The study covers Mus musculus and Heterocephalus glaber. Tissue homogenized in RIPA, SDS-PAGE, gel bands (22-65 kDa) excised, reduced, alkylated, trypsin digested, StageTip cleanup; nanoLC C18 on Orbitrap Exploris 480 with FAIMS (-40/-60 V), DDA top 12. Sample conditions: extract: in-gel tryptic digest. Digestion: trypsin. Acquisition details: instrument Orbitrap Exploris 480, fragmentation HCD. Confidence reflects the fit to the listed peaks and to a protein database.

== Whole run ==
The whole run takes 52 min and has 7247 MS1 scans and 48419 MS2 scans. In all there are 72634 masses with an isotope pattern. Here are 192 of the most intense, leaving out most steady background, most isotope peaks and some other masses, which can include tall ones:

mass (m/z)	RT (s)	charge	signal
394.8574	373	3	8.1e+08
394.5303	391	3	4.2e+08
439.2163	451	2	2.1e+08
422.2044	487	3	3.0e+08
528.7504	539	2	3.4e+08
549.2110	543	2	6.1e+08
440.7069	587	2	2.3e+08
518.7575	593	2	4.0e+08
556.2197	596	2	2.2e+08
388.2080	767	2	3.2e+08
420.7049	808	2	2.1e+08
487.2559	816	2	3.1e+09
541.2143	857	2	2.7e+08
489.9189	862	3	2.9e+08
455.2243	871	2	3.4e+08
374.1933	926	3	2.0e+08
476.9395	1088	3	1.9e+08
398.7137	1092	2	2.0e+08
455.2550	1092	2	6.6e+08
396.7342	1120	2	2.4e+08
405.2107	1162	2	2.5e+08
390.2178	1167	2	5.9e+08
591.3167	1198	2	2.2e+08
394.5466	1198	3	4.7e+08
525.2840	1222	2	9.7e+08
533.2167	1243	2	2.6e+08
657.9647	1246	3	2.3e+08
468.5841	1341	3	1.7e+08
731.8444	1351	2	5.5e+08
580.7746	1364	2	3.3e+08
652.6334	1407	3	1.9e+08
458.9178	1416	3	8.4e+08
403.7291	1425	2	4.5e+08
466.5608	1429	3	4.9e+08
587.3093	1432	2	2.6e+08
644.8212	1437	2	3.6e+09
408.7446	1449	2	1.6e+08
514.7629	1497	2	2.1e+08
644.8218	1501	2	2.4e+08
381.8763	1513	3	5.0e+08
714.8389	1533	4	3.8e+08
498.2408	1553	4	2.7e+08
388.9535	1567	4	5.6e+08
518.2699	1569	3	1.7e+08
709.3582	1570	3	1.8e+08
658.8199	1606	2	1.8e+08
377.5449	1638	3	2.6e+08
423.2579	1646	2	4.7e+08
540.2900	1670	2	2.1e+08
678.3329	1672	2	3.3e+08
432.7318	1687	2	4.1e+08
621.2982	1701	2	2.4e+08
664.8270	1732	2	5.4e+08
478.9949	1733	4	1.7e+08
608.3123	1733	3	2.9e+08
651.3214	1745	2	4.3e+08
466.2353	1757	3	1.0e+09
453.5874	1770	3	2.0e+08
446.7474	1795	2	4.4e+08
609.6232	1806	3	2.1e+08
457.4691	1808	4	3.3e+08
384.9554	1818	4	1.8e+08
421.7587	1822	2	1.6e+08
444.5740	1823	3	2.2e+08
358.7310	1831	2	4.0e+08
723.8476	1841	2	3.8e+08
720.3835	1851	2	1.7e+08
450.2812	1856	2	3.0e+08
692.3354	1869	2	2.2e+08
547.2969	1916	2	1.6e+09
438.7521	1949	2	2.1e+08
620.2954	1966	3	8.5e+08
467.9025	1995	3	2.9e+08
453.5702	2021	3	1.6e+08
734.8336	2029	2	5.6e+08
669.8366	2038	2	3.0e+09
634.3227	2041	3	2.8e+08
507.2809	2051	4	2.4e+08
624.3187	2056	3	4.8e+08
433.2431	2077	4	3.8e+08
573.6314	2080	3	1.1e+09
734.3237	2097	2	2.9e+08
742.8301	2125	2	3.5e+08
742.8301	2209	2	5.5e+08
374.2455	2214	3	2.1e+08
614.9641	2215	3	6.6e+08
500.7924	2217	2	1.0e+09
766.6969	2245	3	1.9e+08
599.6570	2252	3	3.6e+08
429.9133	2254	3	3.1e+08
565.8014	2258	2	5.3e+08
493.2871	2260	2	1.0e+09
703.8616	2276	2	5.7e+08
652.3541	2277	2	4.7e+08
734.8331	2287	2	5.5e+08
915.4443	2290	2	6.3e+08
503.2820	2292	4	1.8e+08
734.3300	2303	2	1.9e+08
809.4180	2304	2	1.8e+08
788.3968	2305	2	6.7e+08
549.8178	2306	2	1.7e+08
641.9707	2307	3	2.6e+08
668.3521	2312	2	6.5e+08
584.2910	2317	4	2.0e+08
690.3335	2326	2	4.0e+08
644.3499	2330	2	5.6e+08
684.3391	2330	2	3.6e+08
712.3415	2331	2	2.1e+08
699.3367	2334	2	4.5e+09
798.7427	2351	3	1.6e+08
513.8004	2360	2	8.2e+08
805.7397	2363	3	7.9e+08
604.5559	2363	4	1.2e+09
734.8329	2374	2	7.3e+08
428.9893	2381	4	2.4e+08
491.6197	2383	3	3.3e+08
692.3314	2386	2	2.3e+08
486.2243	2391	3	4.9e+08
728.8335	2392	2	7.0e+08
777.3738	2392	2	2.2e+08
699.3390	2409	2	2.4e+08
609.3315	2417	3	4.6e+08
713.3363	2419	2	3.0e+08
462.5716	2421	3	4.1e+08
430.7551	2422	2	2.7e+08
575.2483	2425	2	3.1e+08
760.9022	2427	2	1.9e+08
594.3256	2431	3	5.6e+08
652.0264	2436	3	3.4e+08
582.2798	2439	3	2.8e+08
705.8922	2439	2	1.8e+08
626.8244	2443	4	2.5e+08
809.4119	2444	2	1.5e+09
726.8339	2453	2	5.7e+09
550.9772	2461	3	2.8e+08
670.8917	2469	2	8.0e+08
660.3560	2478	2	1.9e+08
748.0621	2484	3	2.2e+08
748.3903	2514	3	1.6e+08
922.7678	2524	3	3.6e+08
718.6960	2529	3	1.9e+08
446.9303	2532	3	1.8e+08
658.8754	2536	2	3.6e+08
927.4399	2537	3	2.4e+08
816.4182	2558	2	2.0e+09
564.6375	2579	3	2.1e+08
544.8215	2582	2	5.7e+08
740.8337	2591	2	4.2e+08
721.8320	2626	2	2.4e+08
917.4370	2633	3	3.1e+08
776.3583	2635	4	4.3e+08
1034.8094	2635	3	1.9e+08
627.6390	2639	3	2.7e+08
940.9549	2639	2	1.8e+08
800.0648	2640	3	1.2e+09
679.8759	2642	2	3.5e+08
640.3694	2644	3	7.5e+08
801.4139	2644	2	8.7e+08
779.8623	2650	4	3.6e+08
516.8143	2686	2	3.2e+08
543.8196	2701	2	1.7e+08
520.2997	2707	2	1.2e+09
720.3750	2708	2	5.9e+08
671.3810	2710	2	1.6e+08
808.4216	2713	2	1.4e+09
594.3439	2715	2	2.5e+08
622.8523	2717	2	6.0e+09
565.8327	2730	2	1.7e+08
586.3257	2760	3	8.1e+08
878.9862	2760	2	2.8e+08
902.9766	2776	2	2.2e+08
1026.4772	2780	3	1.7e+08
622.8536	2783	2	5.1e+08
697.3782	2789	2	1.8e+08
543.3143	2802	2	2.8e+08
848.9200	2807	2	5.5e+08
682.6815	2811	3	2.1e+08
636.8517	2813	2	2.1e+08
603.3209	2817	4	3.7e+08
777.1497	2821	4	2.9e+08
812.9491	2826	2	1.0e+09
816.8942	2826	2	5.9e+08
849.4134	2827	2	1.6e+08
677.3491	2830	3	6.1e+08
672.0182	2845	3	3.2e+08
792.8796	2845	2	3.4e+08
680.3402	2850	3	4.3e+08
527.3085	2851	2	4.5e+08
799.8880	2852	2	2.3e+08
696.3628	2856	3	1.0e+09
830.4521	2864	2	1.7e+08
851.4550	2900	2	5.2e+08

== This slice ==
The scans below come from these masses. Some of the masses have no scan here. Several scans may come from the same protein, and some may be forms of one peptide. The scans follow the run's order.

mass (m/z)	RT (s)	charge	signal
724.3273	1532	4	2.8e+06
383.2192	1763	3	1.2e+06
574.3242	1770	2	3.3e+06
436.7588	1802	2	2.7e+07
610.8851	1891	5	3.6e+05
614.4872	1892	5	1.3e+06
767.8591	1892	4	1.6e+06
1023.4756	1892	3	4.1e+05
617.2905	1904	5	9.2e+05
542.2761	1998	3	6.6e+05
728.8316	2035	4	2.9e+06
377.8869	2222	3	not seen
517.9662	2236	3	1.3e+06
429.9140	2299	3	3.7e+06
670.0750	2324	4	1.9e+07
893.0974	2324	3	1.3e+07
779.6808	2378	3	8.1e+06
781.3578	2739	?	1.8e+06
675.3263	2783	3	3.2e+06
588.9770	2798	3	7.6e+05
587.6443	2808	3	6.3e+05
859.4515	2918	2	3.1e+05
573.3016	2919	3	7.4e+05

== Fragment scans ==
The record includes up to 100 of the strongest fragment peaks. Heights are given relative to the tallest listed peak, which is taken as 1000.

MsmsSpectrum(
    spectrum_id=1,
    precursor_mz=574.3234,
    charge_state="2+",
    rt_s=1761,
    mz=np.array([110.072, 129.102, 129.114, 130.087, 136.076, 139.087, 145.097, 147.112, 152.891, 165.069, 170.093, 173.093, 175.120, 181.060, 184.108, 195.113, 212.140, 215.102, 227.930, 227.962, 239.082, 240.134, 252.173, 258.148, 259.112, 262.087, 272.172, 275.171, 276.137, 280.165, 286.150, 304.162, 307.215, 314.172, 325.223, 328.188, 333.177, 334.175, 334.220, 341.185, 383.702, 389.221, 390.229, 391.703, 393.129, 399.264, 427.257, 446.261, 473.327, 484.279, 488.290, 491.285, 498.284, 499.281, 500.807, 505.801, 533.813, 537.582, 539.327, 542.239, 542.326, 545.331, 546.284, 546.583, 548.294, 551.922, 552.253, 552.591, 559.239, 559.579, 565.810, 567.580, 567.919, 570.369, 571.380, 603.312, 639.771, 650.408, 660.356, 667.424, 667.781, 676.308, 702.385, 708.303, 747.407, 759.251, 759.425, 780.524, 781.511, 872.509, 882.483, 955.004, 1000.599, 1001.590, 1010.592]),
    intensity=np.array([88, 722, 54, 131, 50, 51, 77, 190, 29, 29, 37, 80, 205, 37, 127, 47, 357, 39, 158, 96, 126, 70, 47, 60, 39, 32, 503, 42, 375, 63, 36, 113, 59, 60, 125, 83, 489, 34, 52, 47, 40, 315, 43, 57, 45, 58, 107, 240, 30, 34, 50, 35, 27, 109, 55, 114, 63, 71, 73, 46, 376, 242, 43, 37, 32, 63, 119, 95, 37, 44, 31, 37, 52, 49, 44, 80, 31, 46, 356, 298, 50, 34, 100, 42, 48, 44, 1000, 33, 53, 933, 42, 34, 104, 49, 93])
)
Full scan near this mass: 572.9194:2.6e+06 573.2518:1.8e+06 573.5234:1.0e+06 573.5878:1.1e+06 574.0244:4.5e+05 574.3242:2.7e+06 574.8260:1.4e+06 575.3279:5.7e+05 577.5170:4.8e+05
Peak labels:
y1 +K 147.112
y3 +GE 333.177
y4 +I 446.261
y5 +V 545.331
y6 +D 660.356
y7 +V 759.425
y8 +I 872.509
y9 +K 1000.599
y9²⁺ 500.807
b2 +M[Oxidation]K 276.137
b3 +I 389.221
b4 +V 488.290
b5 +D 603.312
b6 +V 702.385
y1-H2O 129.102
y1-NH3 130.087
y2-H2O 258.148
b2-CH4SO 212.140
b2-NH3 259.112
b3-CH4SO 325.223
p-CH4SO²⁺ 542.326
p-NH3²⁺ 565.810
int. VD 215.102
int. VDV 314.172
int. IVD 328.188
int. IVDV 427.257
Leading candidate: M[Oxidation]KIVDVIGEK (confidence 99%)
From: cAMP-dependent protein kinase type II-alpha regulatory subunit (Prkar2a, P12367, Mus musculus)

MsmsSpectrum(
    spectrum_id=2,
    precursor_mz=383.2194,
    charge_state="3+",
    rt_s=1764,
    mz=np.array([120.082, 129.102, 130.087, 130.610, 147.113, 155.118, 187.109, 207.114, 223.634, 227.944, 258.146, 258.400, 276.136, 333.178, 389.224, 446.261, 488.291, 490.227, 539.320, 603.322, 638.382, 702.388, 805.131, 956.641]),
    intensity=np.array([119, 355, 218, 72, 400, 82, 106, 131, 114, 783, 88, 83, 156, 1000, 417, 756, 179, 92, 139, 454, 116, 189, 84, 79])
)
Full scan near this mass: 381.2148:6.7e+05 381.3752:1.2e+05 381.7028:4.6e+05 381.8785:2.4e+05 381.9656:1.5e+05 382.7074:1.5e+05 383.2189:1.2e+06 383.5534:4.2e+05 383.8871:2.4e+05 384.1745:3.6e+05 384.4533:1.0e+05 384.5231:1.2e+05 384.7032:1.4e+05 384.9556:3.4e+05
Same neutral mass as scan 1, in a different charge state and at about the same time. Shared peaks include scan 1's b2, b3, b4, b5, b6, y1, y3 and y4.
Peak labels:
y1 +K 147.113
y3 +GE 333.178
y4 +I 446.261
y4²⁺ 223.634
b2 +M[Oxidation]K 276.136
b3 +I 389.224
b4 +V 488.291
b5 +D 603.322
b6 +V 702.388
y1-H2O 129.102
y1-NH3 130.087
y2-H2O 258.146
b5-CH4SO 539.320
Leading candidate: M[Oxidation]KIVDVIGEK (confidence 99%)
From: cAMP-dependent protein kinase type II-alpha regulatory subunit (Prkar2a, P12367, Mus musculus)

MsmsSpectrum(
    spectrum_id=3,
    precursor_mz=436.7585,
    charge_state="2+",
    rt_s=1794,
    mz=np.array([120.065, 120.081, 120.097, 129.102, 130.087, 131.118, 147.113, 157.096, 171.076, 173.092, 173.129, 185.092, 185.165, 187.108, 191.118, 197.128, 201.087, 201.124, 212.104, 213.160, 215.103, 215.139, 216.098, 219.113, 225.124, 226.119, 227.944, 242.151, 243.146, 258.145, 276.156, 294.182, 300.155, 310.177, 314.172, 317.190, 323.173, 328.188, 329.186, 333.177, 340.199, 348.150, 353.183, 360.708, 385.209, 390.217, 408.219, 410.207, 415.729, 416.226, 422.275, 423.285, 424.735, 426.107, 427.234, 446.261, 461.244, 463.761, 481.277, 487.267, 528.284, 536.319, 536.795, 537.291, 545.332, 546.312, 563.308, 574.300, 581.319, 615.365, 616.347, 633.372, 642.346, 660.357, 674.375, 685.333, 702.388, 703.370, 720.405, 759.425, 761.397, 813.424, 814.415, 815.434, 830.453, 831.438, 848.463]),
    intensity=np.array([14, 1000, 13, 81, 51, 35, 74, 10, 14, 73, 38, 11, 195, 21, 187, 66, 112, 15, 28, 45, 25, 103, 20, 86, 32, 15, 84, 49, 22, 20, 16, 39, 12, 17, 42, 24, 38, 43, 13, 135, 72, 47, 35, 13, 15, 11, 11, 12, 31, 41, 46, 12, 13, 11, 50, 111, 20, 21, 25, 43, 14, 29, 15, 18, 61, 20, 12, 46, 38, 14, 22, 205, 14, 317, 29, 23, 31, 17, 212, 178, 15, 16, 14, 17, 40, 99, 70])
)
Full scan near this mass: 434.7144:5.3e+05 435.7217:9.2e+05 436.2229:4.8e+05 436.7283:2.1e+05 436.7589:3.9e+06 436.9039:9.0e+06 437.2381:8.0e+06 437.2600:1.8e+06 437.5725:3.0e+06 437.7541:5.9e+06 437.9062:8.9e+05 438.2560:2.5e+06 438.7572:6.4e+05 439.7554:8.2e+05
Relative to scan 1, the neutral mass is about 275.13 Da lighter. The peaks in common include that scan's y1, y3, y4, y5, y6 and y7. Shifted by that mass: scan 1's b4 to 213.160 (b2 here), b5 to 328.188 (b3 here).
Peak labels:
y1 +K 147.113
y2 +E 276.156
y3 +G 333.177
y4 +I 446.261
y5 +V 545.332
y6 +D 660.357
y7 +V 759.425
b2 +IV 213.160
b3 +D 328.188
y1-H2O 129.102
y1-NH3 130.087
y2-H2O 258.145
y6-H2O 642.346
b3-H2O 310.177
a2 185.165
int. IGE 300.155
int. VDV 314.172
int. DVIG 385.209
Leading candidate: IVDVIGEK (confidence 99%)
From: cAMP-dependent protein kinase type II-alpha regulatory subunit (Prkar2a, P12367, Mus musculus)
Probable co-eluting peptide: FAELQSPNKFK/3 at m/z 436.90, with b2 219.113, y2 294.182, y3 422.275, y4 536.319, y5 633.372, y6 720.405, y7 848.463

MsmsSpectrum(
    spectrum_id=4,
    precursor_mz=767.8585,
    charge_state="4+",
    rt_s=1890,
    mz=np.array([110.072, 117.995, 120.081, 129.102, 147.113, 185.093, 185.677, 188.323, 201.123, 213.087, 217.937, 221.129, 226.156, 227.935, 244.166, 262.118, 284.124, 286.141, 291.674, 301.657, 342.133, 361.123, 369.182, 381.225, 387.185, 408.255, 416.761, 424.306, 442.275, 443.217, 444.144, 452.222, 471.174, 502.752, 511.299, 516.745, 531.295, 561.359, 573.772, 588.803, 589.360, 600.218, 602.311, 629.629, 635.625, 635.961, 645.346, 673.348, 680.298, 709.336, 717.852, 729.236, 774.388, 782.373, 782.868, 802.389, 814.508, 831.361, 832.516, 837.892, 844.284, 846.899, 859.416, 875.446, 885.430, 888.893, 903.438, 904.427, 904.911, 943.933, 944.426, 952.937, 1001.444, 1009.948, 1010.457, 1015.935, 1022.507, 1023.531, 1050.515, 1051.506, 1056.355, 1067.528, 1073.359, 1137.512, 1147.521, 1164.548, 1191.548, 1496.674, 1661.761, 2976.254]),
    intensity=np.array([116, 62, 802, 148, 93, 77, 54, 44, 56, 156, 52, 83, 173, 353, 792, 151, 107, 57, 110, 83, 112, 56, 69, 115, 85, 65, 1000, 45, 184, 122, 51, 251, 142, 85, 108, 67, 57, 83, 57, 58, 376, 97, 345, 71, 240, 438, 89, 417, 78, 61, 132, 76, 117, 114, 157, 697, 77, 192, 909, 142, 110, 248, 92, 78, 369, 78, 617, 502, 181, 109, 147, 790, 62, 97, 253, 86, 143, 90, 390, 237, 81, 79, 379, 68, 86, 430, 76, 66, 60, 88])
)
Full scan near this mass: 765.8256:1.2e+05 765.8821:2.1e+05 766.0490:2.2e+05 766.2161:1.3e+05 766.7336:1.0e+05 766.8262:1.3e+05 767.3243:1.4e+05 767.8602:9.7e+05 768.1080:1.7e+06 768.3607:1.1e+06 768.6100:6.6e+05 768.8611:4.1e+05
Peak labels:
y1 +K 147.113
y2 +P 244.166
y3 +H 381.225
y7 832.516
y7²⁺ 416.761
y9²⁺ +ND 531.295
y10²⁺ +D 588.803
y12²⁺ +EE 717.852
y13²⁺ +E 782.373
y14²⁺ +E 846.899
y16²⁺ +PD 952.937
y16³⁺ 635.625
y17²⁺ +N 1009.948
b4 442.275
b5 +C[Carbamidomethyl] 602.311
b5²⁺ 301.657
b6 +A 673.348
b7 +E 802.389
b8 +T 903.438
b8²⁺ 452.222
b9 +F 1050.515
b10 +N 1164.548
y1-H2O 129.102
y2-H2O 226.156
y7-NH3²⁺ 408.255
y12-NH3²⁺ 709.336
y14-H2O²⁺ 837.892
y16-H2O²⁺ 943.933
y16-NH3²⁺ 944.426
y17-NH3²⁺ 1001.444
b2-NH3²⁺ 120.081
b8-H2O 885.430
b8-H2O²⁺ 443.217
b9-H2O²⁺ 516.745
b10-NH3 1147.521
b10-H2O²⁺ 573.772
b12-NH3²⁺ 680.298
a6 645.346
a7 774.388
a8 875.446
a9 1022.507
int. PD-CO 185.093
int. PD 213.087
int. FN 262.118
int. PDE 342.133
int. PDEE 471.174
int. PRVVH 589.360
int. PDEEE 600.218
imm H 110.072
y16³⁺+i 635.961
y13²⁺+i 782.868
Leading candidate: RVSVC[Carbamidomethyl]AETFNPDEEEEDNDPRVVHPK (confidence 99%)
From: cAMP-dependent protein kinase type II-alpha regulatory subunit (Prkar2a, P12367, Mus musculus)

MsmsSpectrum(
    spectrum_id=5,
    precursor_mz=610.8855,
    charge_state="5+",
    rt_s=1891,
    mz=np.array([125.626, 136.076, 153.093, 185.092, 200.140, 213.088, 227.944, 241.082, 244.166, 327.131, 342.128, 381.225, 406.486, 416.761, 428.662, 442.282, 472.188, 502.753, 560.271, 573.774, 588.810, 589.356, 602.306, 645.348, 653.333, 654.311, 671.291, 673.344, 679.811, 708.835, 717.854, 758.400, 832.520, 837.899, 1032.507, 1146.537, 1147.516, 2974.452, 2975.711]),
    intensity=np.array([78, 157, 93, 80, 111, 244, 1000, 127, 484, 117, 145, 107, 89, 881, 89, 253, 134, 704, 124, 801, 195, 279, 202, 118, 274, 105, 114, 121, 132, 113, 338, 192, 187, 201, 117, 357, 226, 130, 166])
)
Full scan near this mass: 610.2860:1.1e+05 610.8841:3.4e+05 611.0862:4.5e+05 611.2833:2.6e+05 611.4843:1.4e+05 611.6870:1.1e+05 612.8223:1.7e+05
Peak labels:
y2 +PK 244.166
y3 +H 381.225
y7 832.520
y7²⁺ 416.761
y10²⁺ +DND 588.810
y11²⁺ +E 653.333
y12²⁺ +E 717.854
b4 442.282
b5 +C[Carbamidomethyl] 602.306
b6 +A 673.344
b9 +ET[Dehydrated]F 1032.507
b10 +N 1146.537
b10²⁺ 573.774
b12²⁺ +PD 679.811
y14-H2O²⁺ 837.899
b12-NH3²⁺ 671.291
a6 645.348
int. ET[Dehydrated]-CO 185.092
int. ET[Dehydrated] 213.088
int. NPD 327.131
int. PDE 342.128
int. PRVVH 589.356
Leading candidate: RVSVC[Carbamidomethyl]AET[Dehydrated]FNPDEEEEDNDPRVVHPK (confidence 30%); RVSVC[Carbamidomethyl]AE[Dehydrated]TFNPDEEEEDNDPRVVHPK (confidence 10%)
The fragments leave the site open.
From: cAMP-dependent protein kinase type II-alpha regulatory subunit (Prkar2a, P12367, Mus musculus), if the peptide is right

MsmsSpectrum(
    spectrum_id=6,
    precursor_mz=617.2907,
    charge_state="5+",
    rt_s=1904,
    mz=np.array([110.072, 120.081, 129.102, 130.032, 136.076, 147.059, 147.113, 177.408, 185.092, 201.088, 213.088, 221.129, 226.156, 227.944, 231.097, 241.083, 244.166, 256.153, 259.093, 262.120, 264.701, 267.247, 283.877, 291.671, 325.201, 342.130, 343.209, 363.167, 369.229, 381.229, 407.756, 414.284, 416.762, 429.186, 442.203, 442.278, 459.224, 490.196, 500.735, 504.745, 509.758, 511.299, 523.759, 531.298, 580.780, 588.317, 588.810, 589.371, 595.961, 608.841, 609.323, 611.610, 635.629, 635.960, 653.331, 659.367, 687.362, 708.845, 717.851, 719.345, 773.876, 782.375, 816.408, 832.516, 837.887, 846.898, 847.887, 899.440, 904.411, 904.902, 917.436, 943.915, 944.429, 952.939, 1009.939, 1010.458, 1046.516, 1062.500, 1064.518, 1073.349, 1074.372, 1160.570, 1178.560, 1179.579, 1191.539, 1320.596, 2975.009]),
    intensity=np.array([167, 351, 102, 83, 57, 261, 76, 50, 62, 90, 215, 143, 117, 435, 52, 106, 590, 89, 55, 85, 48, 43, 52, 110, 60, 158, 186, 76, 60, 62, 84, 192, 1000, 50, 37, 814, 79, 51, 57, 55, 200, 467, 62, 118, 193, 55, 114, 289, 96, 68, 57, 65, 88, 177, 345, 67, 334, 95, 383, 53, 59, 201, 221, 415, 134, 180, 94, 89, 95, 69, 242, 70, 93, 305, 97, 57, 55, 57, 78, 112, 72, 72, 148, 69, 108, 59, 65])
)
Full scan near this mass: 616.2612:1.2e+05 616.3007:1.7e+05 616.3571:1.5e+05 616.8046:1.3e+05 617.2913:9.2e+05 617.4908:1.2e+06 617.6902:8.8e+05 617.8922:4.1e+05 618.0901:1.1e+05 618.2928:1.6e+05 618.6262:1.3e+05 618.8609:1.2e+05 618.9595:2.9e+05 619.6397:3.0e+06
Compared with scan 4, this peptide measures about 14.01 Da heavier. Shared peaks include that scan's y7²⁺, y9²⁺, y10²⁺, y12²⁺, y13²⁺, y14²⁺, y16²⁺ and y16³⁺. Moved by the same mass, divided by the ion's charge: scan 4's b6 to 687.362, b7 to 816.408, b8²⁺ to 459.224, b9 to 1064.518, b10 to 1178.560.
Peak labels:
y1 +K 147.113
y2 +P 244.166
y3 +H 381.229
y7 832.516
y7²⁺ 416.762
y9²⁺ +ND 531.298
y10²⁺ +D 588.810
y11²⁺ +E 653.331
y12²⁺ +E 717.851
y13²⁺ +E 782.375
y14²⁺ +E 846.898
y15²⁺ +D 904.411
y16²⁺ +P 952.939
y16³⁺ 635.629
b3 +RVS 343.209
b4 +V 442.278
b6 +C[Propionamide]A 687.362
b7 +E 816.408
b8²⁺ +T 459.224
b9 +F 1064.518
b10 +N 1178.560
y1-H2O 129.102
y2-H2O 226.156
y12-H2O²⁺ 708.845
y14-H2O²⁺ 837.887
y16-NH3²⁺ 944.429
b2-NH3²⁺ 120.081
b3-H2O 325.201
b8-H2O 899.440
b9-H2O 1046.516
b9-H2O²⁺ 523.759
b10-H2O²⁺ 580.780
a4 414.284
a6 659.367
int. PD-CO 185.092
int. AE 201.088
int. PD 213.088
int. ET 231.097
int. EE-H2O 241.083
int. EE 259.093
int. FN 262.120
int. PDE 342.130
int. TFN 363.167
imm H 110.072
y16³⁺+i 635.960
Leading candidate: RVSVC[Propionamide]AETFNPDEEEEDNDPRVVHPK (confidence 75%)
From: cAMP-dependent protein kinase type II-alpha regulatory subunit (Prkar2a, P12367, Mus musculus), if the peptide is right

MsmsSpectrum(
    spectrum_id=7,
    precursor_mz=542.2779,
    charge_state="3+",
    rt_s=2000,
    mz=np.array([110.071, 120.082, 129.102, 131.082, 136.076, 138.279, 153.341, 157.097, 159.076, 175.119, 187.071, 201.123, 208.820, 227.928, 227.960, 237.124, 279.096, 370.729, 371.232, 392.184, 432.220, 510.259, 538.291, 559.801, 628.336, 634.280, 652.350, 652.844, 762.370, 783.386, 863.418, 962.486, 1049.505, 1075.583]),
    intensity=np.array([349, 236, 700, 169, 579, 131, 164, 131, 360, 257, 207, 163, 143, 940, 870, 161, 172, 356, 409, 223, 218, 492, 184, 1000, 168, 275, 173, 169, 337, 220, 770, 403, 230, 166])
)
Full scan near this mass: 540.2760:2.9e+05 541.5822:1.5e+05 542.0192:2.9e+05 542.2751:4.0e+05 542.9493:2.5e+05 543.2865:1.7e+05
Peak labels:
y1 +R 175.119
y5 634.280
y6 +K 762.370
y7 +T 863.418
y7²⁺ 432.220
y8 +V 962.486
y9 +L 1075.583
y9²⁺ 538.291
y11²⁺ +DI 652.350
b2 +GT 159.076
a2 131.082
int. YDI 392.184
imm Y 136.076
Leading candidate: GTYDILVTKDN[Deamidated]QTR (confidence 55%); GTYDILVTKDNQ[Deamidated]TR (confidence 45%)
The fragments leave the site open.
From: cAMP-dependent protein kinase type II-alpha regulatory subunit (Prkar2a, P12367, Mus musculus)

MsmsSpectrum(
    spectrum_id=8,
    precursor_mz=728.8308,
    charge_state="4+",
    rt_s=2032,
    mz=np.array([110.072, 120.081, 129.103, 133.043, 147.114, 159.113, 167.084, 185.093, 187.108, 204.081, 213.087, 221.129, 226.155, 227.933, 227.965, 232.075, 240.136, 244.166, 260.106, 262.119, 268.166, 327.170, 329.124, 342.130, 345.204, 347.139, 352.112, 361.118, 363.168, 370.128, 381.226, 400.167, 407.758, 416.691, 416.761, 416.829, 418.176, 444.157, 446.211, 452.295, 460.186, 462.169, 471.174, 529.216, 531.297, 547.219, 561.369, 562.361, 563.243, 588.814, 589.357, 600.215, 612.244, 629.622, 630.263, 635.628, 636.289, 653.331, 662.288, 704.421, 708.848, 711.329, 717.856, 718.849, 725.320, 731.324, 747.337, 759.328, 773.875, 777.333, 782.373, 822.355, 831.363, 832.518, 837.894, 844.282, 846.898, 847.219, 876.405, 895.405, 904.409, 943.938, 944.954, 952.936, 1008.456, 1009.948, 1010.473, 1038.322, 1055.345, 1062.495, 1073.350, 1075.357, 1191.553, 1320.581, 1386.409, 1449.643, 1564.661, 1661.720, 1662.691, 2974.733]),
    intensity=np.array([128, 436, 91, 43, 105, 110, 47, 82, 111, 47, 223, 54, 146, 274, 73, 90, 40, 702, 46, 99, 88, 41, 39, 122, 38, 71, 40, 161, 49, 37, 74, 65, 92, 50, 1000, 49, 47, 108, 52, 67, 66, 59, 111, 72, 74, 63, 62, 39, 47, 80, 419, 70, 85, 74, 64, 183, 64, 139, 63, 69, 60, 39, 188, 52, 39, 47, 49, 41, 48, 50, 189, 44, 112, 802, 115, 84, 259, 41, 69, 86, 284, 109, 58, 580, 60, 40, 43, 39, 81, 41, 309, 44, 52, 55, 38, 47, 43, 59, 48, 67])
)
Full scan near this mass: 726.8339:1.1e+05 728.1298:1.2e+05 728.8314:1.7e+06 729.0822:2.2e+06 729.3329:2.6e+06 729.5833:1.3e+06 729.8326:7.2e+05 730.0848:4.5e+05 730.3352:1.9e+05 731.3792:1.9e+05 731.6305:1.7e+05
Compared with scan 4, this peptide measures about 156.11 Da lighter. Recurring here: scan 4's y9²⁺, y10²⁺, y12²⁺, y13²⁺, y14²⁺, y16²⁺, y16³⁺ and y17²⁺. Shifted by that mass: that scan's b5 to 446.211 (b4 here), b8 to 747.337 (b7 here), b10 to 1008.456 (b9 here).
Peak labels:
y1 +K 147.114
y2 +P 244.166
y3 +H 381.226
y7 832.518
y7²⁺ 416.761
y9²⁺ +ND 531.297
y10²⁺ +D 588.814
y11²⁺ +E 653.331
y12²⁺ +E 717.856
y13²⁺ +E 782.373
y14²⁺ +E 846.898
y15²⁺ +D 904.409
y16²⁺ +P 952.936
y16³⁺ 635.628
y17²⁺ +N 1009.948
b2 +VS 187.108
b4 +VC[Carbamidomethyl] 446.211
b7 +AET 747.337
b9 +FN 1008.456
y1-H2O 129.103
y2-H2O 226.155
y12-H2O²⁺ 708.848
y14-H2O²⁺ 837.894
y15-H2O²⁺ 895.405
y16-H2O²⁺ 943.938
b3-H2O 268.166
b8-H2O 876.405
a2 159.113
int. PD-CO 185.093
int. C[Carbamidomethyl]A-CO 204.081
int. PD 213.087
int. C[Carbamidomethyl]A 232.075
int. VC[Carbamidomethyl] 260.106
int. FN 262.119
int. PDE 342.130
int. SVC[Carbamidomethyl] 347.139
int. C[Carbamidomethyl]AE 361.118
int. TFN 363.168
int. SVC[Carbamidomethyl]A 418.176
int. VC[Carbamidomethyl]AE 460.186
int. C[Carbamidomethyl]AET 462.169
int. PDEE 471.174
int. PRVVH 589.357
int. PDEEE 600.215
imm H 110.072
imm F 120.081
imm C(cam) 133.043
Leading candidate: VSVC[Carbamidomethyl]AETFNPDEEEEDNDPRVVHPK (confidence 99%)
From: cAMP-dependent protein kinase type II-alpha regulatory subunit (Prkar2a, P12367, Mus musculus)

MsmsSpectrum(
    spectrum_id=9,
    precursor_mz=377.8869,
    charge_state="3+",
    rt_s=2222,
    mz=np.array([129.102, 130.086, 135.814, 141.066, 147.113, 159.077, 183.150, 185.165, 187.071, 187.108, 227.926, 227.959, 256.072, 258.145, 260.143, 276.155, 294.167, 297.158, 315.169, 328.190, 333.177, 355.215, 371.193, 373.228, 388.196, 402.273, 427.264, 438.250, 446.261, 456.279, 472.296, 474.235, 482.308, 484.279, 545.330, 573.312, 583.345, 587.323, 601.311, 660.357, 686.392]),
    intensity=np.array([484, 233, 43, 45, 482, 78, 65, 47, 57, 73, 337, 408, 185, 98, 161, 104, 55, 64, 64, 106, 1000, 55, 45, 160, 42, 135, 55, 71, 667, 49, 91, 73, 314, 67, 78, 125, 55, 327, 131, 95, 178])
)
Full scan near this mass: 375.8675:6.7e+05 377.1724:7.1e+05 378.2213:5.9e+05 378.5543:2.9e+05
Against scan 1, the neutral mass is about 15.99 Da lighter. Recurring here: scan 1's y1, y3, y4, y5 and y6. Moved by the same mass: scan 1's b2 to 260.143, b3 to 373.228, b4 to 472.296, b5 to 587.323, b6 to 686.392.
Peak labels:
y1 +K 147.113
y2 +E 276.155
y3 +G 333.177
y4 +I 446.261
y5 +V 545.330
y6 +D 660.357
b2 +MK 260.143
b3 +I 373.228
b4 +V 472.296
b5 +D 587.323
b5²⁺ 294.167
b6 +V 686.392
y1-H2O 129.102
y1-NH3 130.086
y2-H2O 258.145
y3-H2O 315.169
b3-H2O 355.215
int. GE-CO 159.077
int. GE 187.071
int. IVD 328.190
int. KIVD 456.279
Leading candidate: MKIVDVIGEK (confidence 99%)
From: cAMP-dependent protein kinase type II-alpha regulatory subunit (Prkar2a, P12367, Mus musculus)

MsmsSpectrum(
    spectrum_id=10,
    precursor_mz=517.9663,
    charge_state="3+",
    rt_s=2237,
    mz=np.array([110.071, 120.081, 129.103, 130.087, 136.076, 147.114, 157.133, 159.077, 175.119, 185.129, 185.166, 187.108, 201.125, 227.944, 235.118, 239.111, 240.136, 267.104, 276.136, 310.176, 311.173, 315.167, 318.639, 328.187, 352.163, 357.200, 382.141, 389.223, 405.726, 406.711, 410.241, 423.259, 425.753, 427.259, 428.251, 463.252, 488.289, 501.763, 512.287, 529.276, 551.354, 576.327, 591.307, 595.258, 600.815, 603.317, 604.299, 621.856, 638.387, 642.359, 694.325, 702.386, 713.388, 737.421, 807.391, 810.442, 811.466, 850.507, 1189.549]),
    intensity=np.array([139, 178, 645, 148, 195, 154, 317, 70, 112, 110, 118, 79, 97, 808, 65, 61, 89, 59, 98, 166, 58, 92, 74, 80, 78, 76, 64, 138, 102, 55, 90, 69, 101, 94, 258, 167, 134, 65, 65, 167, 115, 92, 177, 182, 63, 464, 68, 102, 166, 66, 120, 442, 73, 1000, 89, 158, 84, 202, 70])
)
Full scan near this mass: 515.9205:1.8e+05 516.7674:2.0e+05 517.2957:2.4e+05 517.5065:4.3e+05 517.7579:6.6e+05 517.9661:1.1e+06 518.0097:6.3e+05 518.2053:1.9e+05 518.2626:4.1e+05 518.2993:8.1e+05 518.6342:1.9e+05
Compared with scan 2, this peptide measures about 404.24 Da heavier. Recurring here: that scan's b2, b3, b4, b5, b6 and y1. Moved by the same mass, divided by the ion's charge: that scan's y3 to 737.421 (y6 here), y4 to 850.507 (y7 here), y4²⁺ to 425.753 (y7²⁺ here).
Peak labels:
y1 +K 147.114
y2 +Y 310.176
y3 +I 423.259
y4 +K 551.354
y6 +GE 737.421
y7 +I 850.507
y7²⁺ 425.753
b2 +M[Oxidation]K 276.136
b3 +I 389.223
b4 +V 488.289
b5 +D 603.317
b6 +V 702.386
b11²⁺ 621.856
y1-H2O 129.103
y1-NH3 130.087
b6-CH4SO 638.387
p-NH3³⁺ 512.287
int. GEK 315.167
int. IVD 328.187
int. IGEK 428.251
imm Y 136.076
Leading candidate: M[Oxidation]KIVDVIGEKIYK (confidence 99%)
From: cAMP-dependent protein kinase type II-alpha regulatory subunit (Prkar2a, P12367, Mus musculus)

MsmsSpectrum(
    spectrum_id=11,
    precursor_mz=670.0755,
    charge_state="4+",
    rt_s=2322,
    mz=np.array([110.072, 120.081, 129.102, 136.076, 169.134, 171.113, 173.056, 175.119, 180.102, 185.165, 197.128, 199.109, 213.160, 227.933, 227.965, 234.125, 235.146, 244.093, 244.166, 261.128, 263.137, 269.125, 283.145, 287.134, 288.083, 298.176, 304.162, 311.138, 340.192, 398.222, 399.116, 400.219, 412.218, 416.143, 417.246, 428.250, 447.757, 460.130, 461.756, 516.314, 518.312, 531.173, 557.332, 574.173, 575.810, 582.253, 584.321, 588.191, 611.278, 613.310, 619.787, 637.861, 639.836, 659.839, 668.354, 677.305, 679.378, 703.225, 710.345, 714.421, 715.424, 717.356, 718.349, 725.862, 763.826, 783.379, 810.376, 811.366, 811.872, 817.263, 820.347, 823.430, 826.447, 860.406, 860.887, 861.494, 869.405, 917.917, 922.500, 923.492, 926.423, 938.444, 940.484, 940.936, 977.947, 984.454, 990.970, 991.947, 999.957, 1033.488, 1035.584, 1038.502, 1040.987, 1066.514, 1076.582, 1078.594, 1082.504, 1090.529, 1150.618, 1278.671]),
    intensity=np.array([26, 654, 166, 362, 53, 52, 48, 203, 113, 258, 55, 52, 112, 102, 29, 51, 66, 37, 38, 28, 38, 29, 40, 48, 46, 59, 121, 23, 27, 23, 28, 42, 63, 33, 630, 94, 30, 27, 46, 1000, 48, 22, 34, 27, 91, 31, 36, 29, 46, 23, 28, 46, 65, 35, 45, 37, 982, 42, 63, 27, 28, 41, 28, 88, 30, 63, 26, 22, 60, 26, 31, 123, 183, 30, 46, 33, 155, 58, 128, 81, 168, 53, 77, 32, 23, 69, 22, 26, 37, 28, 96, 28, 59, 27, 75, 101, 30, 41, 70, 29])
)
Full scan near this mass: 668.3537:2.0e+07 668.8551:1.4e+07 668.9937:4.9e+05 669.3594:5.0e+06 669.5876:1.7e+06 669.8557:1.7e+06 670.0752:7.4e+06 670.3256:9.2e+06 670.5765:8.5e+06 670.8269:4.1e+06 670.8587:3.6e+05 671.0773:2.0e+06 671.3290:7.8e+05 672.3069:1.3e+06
Peak labels:
y1 +R 175.119
y2 +E 304.162
y3 +I 417.246
y4 +V 516.314
y5 +Y 679.378
y5²⁺ 340.192
y6 +F 826.447
y7 +N 940.484
b2 +IV 213.160
b5 +KTD 557.332
b7 +EH 823.430
b7²⁺ 412.218
b8 +V 922.500
b8²⁺ 461.756
b9 +I 1035.584
b10 +D 1150.618
b10²⁺ 575.810
b11 +Q 1278.671
b11²⁺ 639.836
b12²⁺ +G 668.354
b13²⁺ +D 725.862
b14²⁺ +D 783.379
b16²⁺ +GD 869.405
b17²⁺ +N 926.423
b18²⁺ +F 999.957
y2-NH3 287.134
y3-NH3 400.219
b12-NH3²⁺ 659.839
b13-NH3²⁺ 717.356
b16-NH3²⁺ 860.887
b17-NH3²⁺ 917.917
a2 185.165
int. GD 173.056
int. DQ 244.093
int. FY-CO 283.145
int. GDD 288.083
int. FY 311.138
int. DQGD 416.143
imm H 110.072
imm F 120.081
imm Y 136.076
Leading candidate: IVKTDEHVIDQGDDGDNFYVIER (confidence 99%)
From: cAMP-dependent protein kinase type II-alpha regulatory subunit (Prkar2a, P12367, Mus musculus)

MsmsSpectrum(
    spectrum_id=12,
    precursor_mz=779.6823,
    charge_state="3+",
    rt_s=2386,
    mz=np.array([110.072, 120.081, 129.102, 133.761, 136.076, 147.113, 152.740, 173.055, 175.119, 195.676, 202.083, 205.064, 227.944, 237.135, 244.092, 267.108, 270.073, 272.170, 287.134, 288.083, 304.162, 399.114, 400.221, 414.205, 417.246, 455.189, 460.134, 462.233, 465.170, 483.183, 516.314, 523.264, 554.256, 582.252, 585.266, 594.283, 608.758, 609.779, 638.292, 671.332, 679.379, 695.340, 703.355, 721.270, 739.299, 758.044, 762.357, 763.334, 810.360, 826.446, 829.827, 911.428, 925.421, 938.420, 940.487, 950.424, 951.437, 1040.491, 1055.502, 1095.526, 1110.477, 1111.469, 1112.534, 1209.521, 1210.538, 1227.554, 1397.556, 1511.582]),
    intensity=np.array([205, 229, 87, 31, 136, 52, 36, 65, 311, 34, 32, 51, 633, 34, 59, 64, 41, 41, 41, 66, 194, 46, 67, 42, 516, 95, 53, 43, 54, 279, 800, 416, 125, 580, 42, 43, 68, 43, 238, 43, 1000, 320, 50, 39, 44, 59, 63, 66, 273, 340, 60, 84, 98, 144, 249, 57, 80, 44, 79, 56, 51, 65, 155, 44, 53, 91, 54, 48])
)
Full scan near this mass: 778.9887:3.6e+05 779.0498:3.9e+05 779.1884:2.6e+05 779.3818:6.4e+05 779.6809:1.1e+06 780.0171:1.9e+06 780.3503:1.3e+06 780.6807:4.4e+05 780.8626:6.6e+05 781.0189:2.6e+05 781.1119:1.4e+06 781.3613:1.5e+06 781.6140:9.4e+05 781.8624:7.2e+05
Compared with scan 11, this peptide measures about 340.25 Da lighter. The peaks in common include that scan's y1, y2, y3, y4, y5, y6 and y7. Moved by the same mass: scan 11's b7 to 483.183 (b4 here), b8 to 582.252 (b5 here), b9 to 695.340 (b6 here), b10 to 810.360 (b7 here), b11 to 938.420 (b8 here).
Peak labels:
y1 +R 175.119
y2 +E 304.162
y3 +I 417.246
y4 +V 516.314
y5 +Y 679.379
y6 +F 826.446
y7 +N 940.487
y8 +D 1055.502
y9 +G 1112.534
y10 +D 1227.554
b4 483.183
b5 +V 582.252
b6 +I 695.340
b7 +D 810.360
b8 +Q 938.420
b10 +GD 1110.477
b13 +DGD 1397.556
b14 +N 1511.582
b15²⁺ +F 829.827
y2-NH3 287.134
y3-NH3 400.221
y7-NH3²⁺ 462.233
y10-NH3 1210.538
b4-H2O 465.170
a4 455.189
a5 554.256
int. GD 173.055
int. HV 237.135
int. DQ 244.092
int. EH 267.108
int. GDD 288.083
imm H 110.072
imm F 120.081
imm Y 136.076
Leading candidate: TDEHVIDQGDDGDNFYVIER (confidence 99%)
From: cAMP-dependent protein kinase type II-alpha regulatory subunit (Prkar2a, P12367, Mus musculus)

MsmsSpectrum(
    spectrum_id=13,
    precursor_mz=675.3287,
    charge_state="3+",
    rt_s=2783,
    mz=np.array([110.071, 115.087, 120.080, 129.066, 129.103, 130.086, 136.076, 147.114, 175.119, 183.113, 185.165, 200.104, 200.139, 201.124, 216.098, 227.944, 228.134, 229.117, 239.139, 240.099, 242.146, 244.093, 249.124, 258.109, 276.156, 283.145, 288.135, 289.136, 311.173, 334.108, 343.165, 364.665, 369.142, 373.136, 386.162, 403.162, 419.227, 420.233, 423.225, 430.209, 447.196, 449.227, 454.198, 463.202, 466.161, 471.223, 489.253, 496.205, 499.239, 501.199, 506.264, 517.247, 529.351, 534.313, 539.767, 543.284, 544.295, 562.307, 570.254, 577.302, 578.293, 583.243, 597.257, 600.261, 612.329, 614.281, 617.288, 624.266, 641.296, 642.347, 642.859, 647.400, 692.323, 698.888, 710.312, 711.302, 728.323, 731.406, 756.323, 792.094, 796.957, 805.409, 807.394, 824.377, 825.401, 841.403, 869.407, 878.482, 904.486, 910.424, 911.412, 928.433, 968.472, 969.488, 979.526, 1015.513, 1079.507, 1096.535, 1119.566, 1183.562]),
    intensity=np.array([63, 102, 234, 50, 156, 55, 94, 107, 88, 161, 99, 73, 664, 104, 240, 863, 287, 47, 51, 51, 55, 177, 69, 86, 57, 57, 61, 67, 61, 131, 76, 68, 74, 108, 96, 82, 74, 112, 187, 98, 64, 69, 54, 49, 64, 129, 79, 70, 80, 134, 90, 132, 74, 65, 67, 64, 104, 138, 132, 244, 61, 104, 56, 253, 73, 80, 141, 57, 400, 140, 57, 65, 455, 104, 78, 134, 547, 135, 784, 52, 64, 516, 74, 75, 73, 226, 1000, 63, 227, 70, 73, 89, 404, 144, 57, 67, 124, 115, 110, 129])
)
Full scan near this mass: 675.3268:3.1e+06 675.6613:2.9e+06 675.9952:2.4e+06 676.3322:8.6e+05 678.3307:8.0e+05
Peak labels:
y1 +K 147.114
y2 +E 276.156
y3 +F 423.225
y4 +M[Oxidation] 570.254
y5 +A 641.296
y6 +D 756.323
y7 +L 869.407
y8 +V 968.472
y9 +Q 1096.535
y10 +S 1183.562
b2 +NL 228.134
b3 +D 343.165
b4 +Q 471.223
b5 +E 600.261
b6 +Q 728.323
b7 +L 841.403
b8 +S 928.433
y1-H2O 129.103
y1-NH3 130.086
y4-CH4SO 506.264
y5-CH4SO 577.302
y5-NH3 624.266
y6-CH4SO 692.323
y7-CH4SO 805.409
y9-NH3 1079.507
y9-H2O²⁺ 539.767
y10-CH4SO 1119.566
b4-NH3 454.198
b5-NH3 583.243
b6-H2O 710.312
b6-NH3 711.302
b7-NH3 824.377
b8-H2O 910.424
b8-NH3 911.412
a2 200.139
int. LS-H2O 183.113
int. LS 201.124
int. SQ 216.098
int. LD 229.117
int. QE-H2O 240.099
int. DQ 244.093
int. QE 258.109
int. DAM[Oxidation] 334.108
int. DQE 373.136
imm F 120.080
Leading candidate: NLDQEQLSQVLDAM[Oxidation]FEK (confidence 99%)
From: cAMP-dependent protein kinase type II-alpha regulatory subunit (Prkar2a, P12367, Mus musculus)

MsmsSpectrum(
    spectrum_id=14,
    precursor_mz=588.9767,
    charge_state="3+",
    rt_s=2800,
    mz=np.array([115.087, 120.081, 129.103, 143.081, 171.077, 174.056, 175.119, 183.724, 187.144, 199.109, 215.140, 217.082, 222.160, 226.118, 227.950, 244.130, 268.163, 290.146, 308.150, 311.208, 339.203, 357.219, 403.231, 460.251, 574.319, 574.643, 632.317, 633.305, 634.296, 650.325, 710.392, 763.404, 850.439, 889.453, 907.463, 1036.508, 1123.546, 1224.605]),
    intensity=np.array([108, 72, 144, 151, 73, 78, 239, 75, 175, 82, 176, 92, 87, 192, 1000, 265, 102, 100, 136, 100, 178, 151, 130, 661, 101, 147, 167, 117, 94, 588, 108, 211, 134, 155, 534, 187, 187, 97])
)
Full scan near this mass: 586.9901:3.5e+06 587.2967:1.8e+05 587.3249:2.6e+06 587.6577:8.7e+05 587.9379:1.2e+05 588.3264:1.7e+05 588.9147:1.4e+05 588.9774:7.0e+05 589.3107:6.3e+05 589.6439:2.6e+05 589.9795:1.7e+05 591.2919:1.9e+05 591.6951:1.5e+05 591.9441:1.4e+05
Peak labels:
y1 +R 175.119
y2 +D 290.146
y3 +L 403.231
y4 +G 460.251
y5 +W[Trp->Kynurenin] 650.325
y6 +L 763.404
y7 +S 850.439
y8 +G 907.463
y9 +E 1036.508
y10 +S 1123.546
b2 +AA 143.081
b3 +T 244.130
b4 +I 357.219
y5-H2O 632.317
y5-NH3 633.305
y8-H2O 889.453
b3-H2O 226.118
b4-H2O 339.203
a2 115.087
int. TI-CO 187.144
int. TI 215.140
int. SE 217.082
Leading candidate: AATIIATSEGSLW[Trp->Kynurenin]GLDR (confidence 90%)
From: cAMP-dependent protein kinase type II-alpha regulatory subunit (Prkar2a, P12367, Mus musculus)

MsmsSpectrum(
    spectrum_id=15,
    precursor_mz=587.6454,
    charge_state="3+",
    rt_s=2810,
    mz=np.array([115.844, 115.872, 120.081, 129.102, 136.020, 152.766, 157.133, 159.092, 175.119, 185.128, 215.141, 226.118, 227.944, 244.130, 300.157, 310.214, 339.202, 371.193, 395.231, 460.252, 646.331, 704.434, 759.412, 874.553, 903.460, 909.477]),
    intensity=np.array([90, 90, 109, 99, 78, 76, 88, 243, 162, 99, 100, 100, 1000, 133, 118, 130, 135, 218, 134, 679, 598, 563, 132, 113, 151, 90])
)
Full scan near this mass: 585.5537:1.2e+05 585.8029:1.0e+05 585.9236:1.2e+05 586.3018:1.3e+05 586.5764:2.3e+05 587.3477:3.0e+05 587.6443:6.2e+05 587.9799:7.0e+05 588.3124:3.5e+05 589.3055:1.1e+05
Against scan 14, the neutral mass is about 3.99 Da lighter. The peaks in common include scan 14's b3, y1 and y4. Moved by the same mass: that scan's y5 to 646.331, y6 to 759.412.
Peak labels:
y1 +R 175.119
y4 +GLD 460.252
y5 +W 646.331
y6 +L 759.412
b3 +AAT 244.130
b3-H2O 226.118
b4-H2O 339.202
int. IA-CO 157.133
int. IA 185.128
int. TI 215.141
imm W 159.092
Leading candidate: AATIIATSEGSLWGLDR (confidence 90%)
From: cAMP-dependent protein kinase type II-alpha regulatory subunit (Prkar2a, P12367, Mus musculus)

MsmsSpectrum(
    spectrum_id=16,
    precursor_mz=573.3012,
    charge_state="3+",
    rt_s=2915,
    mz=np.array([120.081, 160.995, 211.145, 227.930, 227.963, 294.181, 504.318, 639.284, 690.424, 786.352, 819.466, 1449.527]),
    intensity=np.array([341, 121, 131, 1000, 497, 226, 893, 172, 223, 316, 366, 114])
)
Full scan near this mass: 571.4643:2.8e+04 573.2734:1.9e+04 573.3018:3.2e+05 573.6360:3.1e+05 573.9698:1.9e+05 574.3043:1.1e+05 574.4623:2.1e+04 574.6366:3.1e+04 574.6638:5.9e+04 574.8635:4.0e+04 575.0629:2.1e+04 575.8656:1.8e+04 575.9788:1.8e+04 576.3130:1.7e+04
Peak labels:
y2 +FK 294.181
y4 +PL 504.318
y6 +SV 690.424
y7 +E 819.466
b5 639.284
b6 +F 786.352
int. PL 211.145
imm F 120.081
Leading candidate: KM[Oxidation]FESFIESVPLFK (confidence 90%)
From: cAMP-dependent protein kinase type II-alpha regulatory subunit (Prkar2a, P12367, Mus musculus)

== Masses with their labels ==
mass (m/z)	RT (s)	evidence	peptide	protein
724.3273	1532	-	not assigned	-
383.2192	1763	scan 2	M[Oxidation]KIVDVIGEK	Prkar2a
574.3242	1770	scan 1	M[Oxidation]KIVDVIGEK	Prkar2a
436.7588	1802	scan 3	IVDVIGEK	Prkar2a
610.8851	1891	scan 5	RVSVC[Carbamidomethyl]AET[Dehydrated]FNPDEEEEDNDPRVVHPK (only a guess)	Prkar2a, if the peptide is right
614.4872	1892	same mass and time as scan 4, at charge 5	RVSVC[Carbamidomethyl]AETFNPDEEEEDNDPRVVHPK	Prkar2a
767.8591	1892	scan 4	RVSVC[Carbamidomethyl]AETFNPDEEEEDNDPRVVHPK	Prkar2a
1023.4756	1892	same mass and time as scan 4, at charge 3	RVSVC[Carbamidomethyl]AETFNPDEEEEDNDPRVVHPK	Prkar2a
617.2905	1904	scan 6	RVSVC[Propionamide]AETFNPDEEEEDNDPRVVHPK (uncertain)	Prkar2a, if the peptide is right
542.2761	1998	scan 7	GTYDILVTKDN[Deamidated]QTR (site uncertain)	Prkar2a
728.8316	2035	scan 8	VSVC[Carbamidomethyl]AETFNPDEEEEDNDPRVVHPK	Prkar2a
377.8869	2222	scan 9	MKIVDVIGEK	Prkar2a
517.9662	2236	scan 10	M[Oxidation]KIVDVIGEKIYK	Prkar2a
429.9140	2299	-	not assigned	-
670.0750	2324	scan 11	IVKTDEHVIDQGDDGDNFYVIER	Prkar2a
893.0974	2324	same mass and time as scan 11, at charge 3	IVKTDEHVIDQGDDGDNFYVIER	Prkar2a
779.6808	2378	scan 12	TDEHVIDQGDDGDNFYVIER	Prkar2a
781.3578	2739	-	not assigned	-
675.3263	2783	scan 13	NLDQEQLSQVLDAM[Oxidation]FEK	Prkar2a
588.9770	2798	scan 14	AATIIATSEGSLW[Trp->Kynurenin]GLDR	Prkar2a
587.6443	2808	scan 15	AATIIATSEGSLWGLDR	Prkar2a
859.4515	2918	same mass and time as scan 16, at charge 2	KM[Oxidation]FESFIESVPLFK	Prkar2a
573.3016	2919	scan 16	KM[Oxidation]FESFIESVPLFK	Prkar2a

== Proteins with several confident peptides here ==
- Scans 1, 2, 3, 4, 7, 8, 9, 10, 11, 12, 13, 14, 15 and 16: 11 peptides of cAMP-dependent protein kinase type II-alpha regulatory subunit (Prkar2a, P12367, Mus musculus). These scans cover residues 94-119, 139-192, 215-231, 247-260 and 268-280 of its 401 residues. Scans 5 and 6 may belong here too.